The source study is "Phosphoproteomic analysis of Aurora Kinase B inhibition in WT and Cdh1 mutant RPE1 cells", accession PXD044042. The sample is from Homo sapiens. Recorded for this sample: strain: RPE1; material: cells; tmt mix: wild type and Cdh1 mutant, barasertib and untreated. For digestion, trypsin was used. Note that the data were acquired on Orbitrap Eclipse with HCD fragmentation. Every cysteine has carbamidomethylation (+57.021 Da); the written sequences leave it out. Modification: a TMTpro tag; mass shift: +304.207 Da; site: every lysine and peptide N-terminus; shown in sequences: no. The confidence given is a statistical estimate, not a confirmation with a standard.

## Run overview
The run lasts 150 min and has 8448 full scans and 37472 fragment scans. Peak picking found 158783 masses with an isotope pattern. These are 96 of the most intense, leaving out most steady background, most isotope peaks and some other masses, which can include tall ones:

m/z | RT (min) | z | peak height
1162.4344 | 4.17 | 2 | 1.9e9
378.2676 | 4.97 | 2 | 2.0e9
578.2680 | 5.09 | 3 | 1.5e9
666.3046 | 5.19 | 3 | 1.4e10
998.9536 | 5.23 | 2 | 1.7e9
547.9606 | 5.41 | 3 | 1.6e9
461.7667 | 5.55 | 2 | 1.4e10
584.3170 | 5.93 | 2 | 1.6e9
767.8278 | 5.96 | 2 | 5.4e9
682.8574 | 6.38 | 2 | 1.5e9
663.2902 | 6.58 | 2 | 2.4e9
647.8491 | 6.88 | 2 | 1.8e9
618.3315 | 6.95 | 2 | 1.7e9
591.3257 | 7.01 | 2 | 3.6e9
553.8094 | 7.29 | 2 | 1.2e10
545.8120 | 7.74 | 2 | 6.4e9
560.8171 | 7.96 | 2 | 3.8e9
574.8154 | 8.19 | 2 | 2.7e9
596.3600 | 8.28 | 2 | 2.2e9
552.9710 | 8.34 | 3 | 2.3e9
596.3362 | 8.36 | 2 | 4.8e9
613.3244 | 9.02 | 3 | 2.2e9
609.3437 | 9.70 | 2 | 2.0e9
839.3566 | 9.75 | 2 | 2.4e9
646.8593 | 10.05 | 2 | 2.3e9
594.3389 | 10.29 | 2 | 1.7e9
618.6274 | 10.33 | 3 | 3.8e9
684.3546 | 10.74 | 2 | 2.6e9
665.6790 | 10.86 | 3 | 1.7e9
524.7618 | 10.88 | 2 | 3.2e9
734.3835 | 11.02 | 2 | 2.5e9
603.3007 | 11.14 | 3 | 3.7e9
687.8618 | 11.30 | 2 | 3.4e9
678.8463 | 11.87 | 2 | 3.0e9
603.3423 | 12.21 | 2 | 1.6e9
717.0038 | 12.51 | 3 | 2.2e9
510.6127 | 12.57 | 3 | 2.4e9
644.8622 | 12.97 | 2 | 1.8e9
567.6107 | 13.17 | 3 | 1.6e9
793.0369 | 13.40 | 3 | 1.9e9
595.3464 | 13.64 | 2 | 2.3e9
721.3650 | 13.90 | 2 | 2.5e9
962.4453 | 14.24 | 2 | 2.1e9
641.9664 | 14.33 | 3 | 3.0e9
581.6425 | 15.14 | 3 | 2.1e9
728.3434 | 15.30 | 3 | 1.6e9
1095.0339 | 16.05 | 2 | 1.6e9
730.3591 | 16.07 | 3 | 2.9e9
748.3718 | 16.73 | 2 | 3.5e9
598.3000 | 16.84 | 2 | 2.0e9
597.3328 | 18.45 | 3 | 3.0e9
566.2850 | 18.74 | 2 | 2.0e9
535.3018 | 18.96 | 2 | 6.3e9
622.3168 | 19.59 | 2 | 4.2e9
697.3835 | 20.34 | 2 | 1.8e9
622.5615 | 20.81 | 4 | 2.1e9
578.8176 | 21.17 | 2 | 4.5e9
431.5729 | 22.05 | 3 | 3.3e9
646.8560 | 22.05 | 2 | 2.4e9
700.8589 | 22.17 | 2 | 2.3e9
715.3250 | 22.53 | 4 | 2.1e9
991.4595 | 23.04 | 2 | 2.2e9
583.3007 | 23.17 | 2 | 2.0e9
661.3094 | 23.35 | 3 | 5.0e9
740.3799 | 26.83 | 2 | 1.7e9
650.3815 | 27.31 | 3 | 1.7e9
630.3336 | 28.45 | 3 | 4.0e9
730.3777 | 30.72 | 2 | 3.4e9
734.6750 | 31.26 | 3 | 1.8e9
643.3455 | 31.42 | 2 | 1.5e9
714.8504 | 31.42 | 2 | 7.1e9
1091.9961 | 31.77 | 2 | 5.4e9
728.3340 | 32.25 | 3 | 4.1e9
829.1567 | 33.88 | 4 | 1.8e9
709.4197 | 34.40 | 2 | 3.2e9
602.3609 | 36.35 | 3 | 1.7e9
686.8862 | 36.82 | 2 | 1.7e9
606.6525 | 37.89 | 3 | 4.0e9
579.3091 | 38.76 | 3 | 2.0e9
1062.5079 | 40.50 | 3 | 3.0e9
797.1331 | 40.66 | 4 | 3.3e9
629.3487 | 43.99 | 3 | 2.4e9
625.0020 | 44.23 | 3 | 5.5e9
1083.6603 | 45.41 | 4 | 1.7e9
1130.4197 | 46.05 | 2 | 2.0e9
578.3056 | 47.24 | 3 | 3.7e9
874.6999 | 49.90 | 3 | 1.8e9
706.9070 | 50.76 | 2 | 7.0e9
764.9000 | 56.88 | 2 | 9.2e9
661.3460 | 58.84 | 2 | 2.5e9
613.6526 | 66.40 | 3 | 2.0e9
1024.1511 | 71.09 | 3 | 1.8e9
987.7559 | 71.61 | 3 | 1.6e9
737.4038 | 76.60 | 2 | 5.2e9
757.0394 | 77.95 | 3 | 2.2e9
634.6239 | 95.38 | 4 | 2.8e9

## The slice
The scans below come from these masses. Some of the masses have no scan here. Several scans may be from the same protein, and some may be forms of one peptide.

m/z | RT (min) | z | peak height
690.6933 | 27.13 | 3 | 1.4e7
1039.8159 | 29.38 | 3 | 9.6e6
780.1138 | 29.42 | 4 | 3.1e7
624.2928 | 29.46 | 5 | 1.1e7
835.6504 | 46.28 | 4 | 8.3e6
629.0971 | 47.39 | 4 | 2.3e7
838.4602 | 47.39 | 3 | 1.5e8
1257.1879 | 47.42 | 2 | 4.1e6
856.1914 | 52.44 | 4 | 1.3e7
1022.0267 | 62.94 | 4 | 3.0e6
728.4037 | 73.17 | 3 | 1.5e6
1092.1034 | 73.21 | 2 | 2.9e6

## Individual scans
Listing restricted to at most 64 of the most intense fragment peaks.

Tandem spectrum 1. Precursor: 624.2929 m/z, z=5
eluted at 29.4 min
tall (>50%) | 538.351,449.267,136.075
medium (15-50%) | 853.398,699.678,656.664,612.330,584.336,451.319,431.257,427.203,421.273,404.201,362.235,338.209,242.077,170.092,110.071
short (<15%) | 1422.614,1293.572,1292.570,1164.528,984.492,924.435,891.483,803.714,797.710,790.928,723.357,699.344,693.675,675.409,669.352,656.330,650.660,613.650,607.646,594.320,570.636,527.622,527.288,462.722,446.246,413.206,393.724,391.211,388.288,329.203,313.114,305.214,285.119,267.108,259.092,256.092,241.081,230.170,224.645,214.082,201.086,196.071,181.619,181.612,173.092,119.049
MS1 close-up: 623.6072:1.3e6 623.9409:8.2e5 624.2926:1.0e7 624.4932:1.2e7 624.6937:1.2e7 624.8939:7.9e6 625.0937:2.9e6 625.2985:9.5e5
Interpreted peaks:
451.319: y1
538.351: y2
675.409: y3
338.209: y3++
891.483: y5
446.246: y5++
527.288: y10+++
656.330: y13+++
699.344: y14+++
362.235: b1
449.267: b2
612.330: b3
669.352: b4
329.203: y3-H2O++
393.724: y4-H2O++
431.257: b2-H2O
594.320: b3-H2O
853.398: b6-H3PO4
924.435: b7-H3PO4
421.273: a2
584.336: a3
173.092: int(AE-CO)
201.086: int(AE)
241.081: int(EE-H2O)
259.092: int(EE)
267.108: int(EH)
110.071: H immonium
136.075: Y immonium
305.214: cleaved tag
527.622: y10+++ M+1
656.664: y13+++ M+1
Rank 1: GSYGS(ph)DAEEEEYRQQLSEHSK, very strong, 99%
Source protein: Tight junction protein 2 (TJP2, Q9UDY2)

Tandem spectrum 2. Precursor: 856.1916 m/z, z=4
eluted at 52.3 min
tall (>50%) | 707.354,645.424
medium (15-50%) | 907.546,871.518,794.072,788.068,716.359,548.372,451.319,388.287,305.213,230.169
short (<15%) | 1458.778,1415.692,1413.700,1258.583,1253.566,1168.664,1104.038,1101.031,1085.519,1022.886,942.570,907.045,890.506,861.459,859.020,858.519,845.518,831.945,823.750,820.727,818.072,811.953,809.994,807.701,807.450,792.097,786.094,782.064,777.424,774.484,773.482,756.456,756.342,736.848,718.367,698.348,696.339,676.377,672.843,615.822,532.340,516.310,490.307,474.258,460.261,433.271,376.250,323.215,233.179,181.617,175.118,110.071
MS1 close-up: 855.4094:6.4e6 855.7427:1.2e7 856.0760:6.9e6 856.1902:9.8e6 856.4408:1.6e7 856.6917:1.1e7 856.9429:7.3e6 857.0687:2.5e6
Interpreted peaks:
451.319: y1
548.372: y2
645.424: y3
323.215: y3++
871.518: y5
809.994: y9++
858.519: y10++
907.045: y11++
376.250: b1
756.456: y4-H2O
516.310: b3-H3PO4
718.367: b5-H3PO4
615.822: b9-H3PO4++
672.843: b10-H3PO4++
756.342: b11-H3PO4++
845.518: int(PPAFK)
942.570: int(PPPAFK)
305.213: cleaved tag
859.020: y10++ M+1
907.546: y11++ M+1
Rank 1: AAS(ph)SDQLRDNS(ph)PPPAFKPEPPK, moderate, 75%; alternatively AASS(ph)DQLRDNS(ph)PPPAFKPEPPK, very weak, 25%
Source protein: Tight junction protein 2 (TJP2, Q9UDY2)

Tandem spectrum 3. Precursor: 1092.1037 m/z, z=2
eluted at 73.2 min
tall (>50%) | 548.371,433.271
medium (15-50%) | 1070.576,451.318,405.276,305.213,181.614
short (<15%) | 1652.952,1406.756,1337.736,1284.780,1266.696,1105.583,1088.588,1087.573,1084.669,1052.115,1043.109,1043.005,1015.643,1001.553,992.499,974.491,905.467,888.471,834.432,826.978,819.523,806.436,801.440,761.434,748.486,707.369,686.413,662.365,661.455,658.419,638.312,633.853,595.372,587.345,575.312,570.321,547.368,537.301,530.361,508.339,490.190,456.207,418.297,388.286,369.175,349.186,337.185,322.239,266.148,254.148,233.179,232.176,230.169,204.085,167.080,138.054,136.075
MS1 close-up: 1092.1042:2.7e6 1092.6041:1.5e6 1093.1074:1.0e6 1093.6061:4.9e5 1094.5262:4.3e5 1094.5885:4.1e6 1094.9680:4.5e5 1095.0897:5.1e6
Interpreted peaks:
451.318: y1
548.371: y2
661.455: y3
748.486: y4
819.523: y5
1015.643: y7
433.271: b1
587.345: b3
686.413: b4
801.440: b5
888.471: b6
1001.553: b7
530.361: y2-H2O
1084.669: y8-H3PO4
1284.780: y10-H3PO4
1652.952: y14-H3PO4
826.978: y14-H3PO4++
570.321: b3-NH3
1070.576: b8-H3PO4
1266.696: b10-H3PO4
1337.736: b11-H3PO4
405.276: a1
658.419: a4
1043.109: p-H3PO4++
254.148: int(PGV)
369.175: int(PGVD)
456.207: int(PGVDS)
305.213: cleaved tag
Rank 1: QPGVDSLS(ph)PVASLPK, very strong, 99%
Source protein: Zinc finger MYM-type protein 2 (ZMYM2, Q9UBW7)

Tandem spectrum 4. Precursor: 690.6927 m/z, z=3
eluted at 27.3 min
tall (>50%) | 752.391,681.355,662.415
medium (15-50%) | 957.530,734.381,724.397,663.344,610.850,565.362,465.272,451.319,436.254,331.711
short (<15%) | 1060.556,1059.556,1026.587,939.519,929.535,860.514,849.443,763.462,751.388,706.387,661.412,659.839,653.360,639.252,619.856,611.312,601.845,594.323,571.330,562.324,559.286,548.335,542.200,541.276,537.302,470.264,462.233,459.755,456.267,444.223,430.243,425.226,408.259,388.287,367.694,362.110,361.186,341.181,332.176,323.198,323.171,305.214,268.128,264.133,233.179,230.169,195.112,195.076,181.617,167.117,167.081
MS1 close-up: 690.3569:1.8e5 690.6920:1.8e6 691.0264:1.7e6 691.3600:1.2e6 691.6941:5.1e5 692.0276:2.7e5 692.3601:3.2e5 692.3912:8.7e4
Interpreted peaks:
451.319: y1
565.362: y2
662.415: y3
331.711: y3++
763.462: y4
860.514: y5
611.312: y8++
659.839: y9++
436.254: b1
537.302: b2
594.323: b3
681.355: b4
752.391: b5
849.443: b6
548.335: y2-NH3
323.198: y3-NH3++
929.535: y6-H3PO4
465.272: y6-H3PO4++
1026.587: y7-H3PO4
562.324: y8-H3PO4++
610.850: y9-H3PO4++
663.344: b4-H2O
734.381: b5-H2O
408.259: a1
653.360: a4
724.397: a5
167.117: int(PP-CO)
195.112: int(PP)
362.110: int(PPS(ph))
305.214: cleaved tag
Rank 1: MTGSAPPPS(ph)PTPNK, very strong, 99%
Source protein: Zinc finger MYM-type protein 2 (ZMYM2, Q9UBW7)

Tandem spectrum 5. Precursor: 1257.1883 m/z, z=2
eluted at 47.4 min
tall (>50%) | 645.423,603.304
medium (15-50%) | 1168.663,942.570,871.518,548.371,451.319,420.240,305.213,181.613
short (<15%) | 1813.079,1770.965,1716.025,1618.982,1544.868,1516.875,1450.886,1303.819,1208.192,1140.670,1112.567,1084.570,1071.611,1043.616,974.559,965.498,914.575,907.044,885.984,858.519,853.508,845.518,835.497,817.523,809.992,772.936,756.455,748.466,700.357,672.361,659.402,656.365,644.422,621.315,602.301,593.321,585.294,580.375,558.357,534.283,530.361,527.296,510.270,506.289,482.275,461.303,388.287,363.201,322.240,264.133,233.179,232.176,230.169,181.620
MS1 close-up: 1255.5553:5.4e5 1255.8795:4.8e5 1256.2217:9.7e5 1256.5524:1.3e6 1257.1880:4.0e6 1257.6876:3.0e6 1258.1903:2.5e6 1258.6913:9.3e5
Interpreted peaks:
451.319: y1
548.371: y2
645.423: y3
871.518: y5
1303.819: y6
1450.886: y7
1618.982: y9
809.992: y9++
1716.025: y10
858.519: y10++
1813.079: y11
907.044: y11++
420.240: b1
534.283: b2
530.361: y2-H2O
756.455: y4-H2O
853.508: y5-H2O
603.304: b3-H3PO4
700.357: b4-H3PO4
965.498: b7-H3PO4
1112.567: b8-H3PO4
1544.868: b9-H3PO4
772.936: b9-H3PO4++
1770.965: b11-H3PO4
885.984: b11-H3PO4++
506.289: a2
1208.192: p-H3PO4++
363.201: int(PPPA)
510.270: int(PPPAF)
580.375: int(FK)
659.402: int(KPE)
748.466: int(PAFK)
845.518: int(PPAFK)
942.570: int(PPPAFK)
974.559: int(PAFKPE)
305.213: cleaved tag
Rank 1: DNS(ph)PPPAFKPEPPK, very strong, 99%
Source protein: Tight junction protein 2 (TJP2, Q9UDY2)

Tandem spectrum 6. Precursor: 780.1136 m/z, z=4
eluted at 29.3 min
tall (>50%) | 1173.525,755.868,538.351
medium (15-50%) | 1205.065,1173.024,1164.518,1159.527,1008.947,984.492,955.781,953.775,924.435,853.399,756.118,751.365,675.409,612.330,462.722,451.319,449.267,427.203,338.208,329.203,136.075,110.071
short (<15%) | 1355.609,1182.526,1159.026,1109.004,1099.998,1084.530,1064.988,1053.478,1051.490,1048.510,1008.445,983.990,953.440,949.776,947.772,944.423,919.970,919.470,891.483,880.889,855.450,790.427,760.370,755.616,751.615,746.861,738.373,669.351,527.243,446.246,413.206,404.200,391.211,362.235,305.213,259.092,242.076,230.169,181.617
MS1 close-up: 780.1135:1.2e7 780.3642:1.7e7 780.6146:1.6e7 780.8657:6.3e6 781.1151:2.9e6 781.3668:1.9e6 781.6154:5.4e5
The same neutral mass as scan 1, at another charge and at about the same time. The peaks in common include that scan's b3, b4, y1, y2, y3, y3++, y5 and y5++.
Interpreted peaks:
451.319: y1
538.351: y2
675.409: y3
338.208: y3++
891.483: y5
446.246: y5++
790.427: y10++
919.470: y12++
983.990: y13++
1048.510: y14++
362.235: b1
449.267: b2
612.330: b3
669.351: b4
329.203: y3-H2O++
738.373: b5-H3PO4
853.399: b6-H3PO4
924.435: b7-H3PO4
1053.478: b8-H3PO4
1182.526: b9-H3PO4
944.423: b14-H3PO4++
1008.445: b15-H3PO4++
1064.988: b16-H3PO4++
1173.024: b18-H3PO4++
755.616: p-H3PO4++++
259.092: int(EE)
110.071: H immonium
136.075: Y immonium
305.213: cleaved tag
919.970: y12++ M+1
984.492: y13++ M+1
1008.947: b15-H3PO4++ M+1
Rank 1: GSYGS(ph)DAEEEEYRQQLSEHSK, very strong, 99%
Source protein: Tight junction protein 2 (TJP2, Q9UDY2)

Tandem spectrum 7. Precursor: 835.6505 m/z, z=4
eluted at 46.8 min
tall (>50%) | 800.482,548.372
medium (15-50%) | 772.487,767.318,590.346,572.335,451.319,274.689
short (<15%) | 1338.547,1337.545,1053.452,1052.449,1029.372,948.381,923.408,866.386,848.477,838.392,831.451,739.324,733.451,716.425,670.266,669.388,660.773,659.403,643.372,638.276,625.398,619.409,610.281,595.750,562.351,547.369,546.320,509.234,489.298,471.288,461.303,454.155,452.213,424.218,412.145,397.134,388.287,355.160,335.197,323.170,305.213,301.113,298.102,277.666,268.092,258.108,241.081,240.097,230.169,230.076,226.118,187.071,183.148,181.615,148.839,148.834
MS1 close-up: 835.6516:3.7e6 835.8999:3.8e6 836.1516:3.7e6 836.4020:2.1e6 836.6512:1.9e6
Interpreted peaks:
451.319: y1
548.372: y2
274.689: y2++
619.409: y3
733.451: y4
848.477: y5
489.298: b2
590.346: b3
800.482: b5
716.425: y4-NH3
831.451: y5-NH3
471.288: b2-H2O
572.335: b3-H2O
669.388: b4-H2O
461.303: a2
562.351: a3
772.487: a5
187.071: int(EG)
226.118: int(PQ)
230.076: int(DN)
240.097: int(QE-H2O)
258.108: int(QE)
301.113: int(DNA)
323.170: int(PPQ)
355.160: int(PQE)
452.213: int(PPQE)
509.234: int(PPQEG)
638.276: int(PPQEGE)
670.266: int(PQEGEE)
305.213: cleaved tag
Rank 1: PSTPIPPQEGEEVGES(ph)SEEQDNAPK, weak, 45%; alternatively PSTPIPPQEGEEVGESS(ph)EEQDNAPK, weak, 45%
Source protein: Tight junction protein 2 (TJP2, Q9UDY2)

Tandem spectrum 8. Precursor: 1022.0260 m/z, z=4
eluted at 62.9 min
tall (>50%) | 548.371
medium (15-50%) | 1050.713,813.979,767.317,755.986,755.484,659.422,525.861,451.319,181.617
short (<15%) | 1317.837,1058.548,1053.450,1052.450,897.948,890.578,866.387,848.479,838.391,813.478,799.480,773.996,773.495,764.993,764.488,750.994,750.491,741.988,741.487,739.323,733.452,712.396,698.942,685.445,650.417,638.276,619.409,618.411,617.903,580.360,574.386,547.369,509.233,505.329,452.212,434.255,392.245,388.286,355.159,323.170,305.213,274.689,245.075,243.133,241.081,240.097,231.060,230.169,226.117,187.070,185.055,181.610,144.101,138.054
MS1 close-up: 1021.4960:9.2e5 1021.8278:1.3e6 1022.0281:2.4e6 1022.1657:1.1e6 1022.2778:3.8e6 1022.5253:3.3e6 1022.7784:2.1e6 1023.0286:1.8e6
Interpreted peaks:
451.319: y1
548.371: y2
274.689: y2++
619.409: y3
733.452: y4
848.479: y5
392.245: b1
505.329: b2
618.411: b3
1050.713: b4
525.861: b4++
574.386: b5++
617.903: b6++
813.478: b9++
1317.837: b7-H3PO4
659.422: b7-H3PO4++
764.488: b9-H3PO4++
187.070: int(EG)
226.117: int(PQ)
323.170: int(PPQ)
355.159: int(PQE)
452.212: int(PPQE)
509.233: int(PPQEG)
638.276: int(PPQEGE)
305.213: cleaved tag
764.993: b9-H3PO4++ M+1
813.979: b9++ M+1
Rank 1: SILKPST(ph)PIPPQEGEEVGESSEEQDNAPK, moderate, 80%; alternatively SILKPS(ph)TPIPPQEGEEVGESSEEQDNAPK, very weak, 10%
Source protein: Tight junction protein 2 (TJP2, Q9UDY2)

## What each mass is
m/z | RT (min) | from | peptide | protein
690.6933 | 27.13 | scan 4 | MTGSAPPPS(ph)PTPNK | ZMYM2
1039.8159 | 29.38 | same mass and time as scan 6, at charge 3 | GSYGS(ph)DAEEEEYRQQLSEHSK | TJP2
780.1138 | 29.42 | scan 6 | GSYGS(ph)DAEEEEYRQQLSEHSK | TJP2
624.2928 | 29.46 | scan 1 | GSYGS(ph)DAEEEEYRQQLSEHSK | TJP2
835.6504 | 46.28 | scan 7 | PSTPIPPQEGEEVGES(ph)SEEQDNAPK (site uncertain) | TJP2
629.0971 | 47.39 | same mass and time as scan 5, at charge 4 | DNS(ph)PPPAFKPEPPK | TJP2
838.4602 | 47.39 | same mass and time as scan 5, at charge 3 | DNS(ph)PPPAFKPEPPK | TJP2
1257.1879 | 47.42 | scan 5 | DNS(ph)PPPAFKPEPPK | TJP2
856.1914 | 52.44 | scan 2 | AAS(ph)SDQLRDNS(ph)PPPAFKPEPPK (site uncertain) | TJP2
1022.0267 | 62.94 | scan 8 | SILKPST(ph)PIPPQEGEEVGESSEEQDNAPK (site uncertain) | TJP2
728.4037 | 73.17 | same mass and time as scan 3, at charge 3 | QPGVDSLS(ph)PVASLPK | ZMYM2
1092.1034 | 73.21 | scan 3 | QPGVDSLS(ph)PVASLPK | ZMYM2

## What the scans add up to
- Scans 1, 2, 5, 6, 7 and 8: 5 peptides of Tight junction protein 2 (TJP2, Q9UDY2). These scans cover residues 976-997, 1048-1076 and 1155-1175 of its 1190 residues.
- Scans 3 and 4: 2 peptides of Zinc finger MYM-type protein 2 (ZMYM2, Q9UBW7). These scans cover residues 298-312 and 830-843 of its 1377 residues.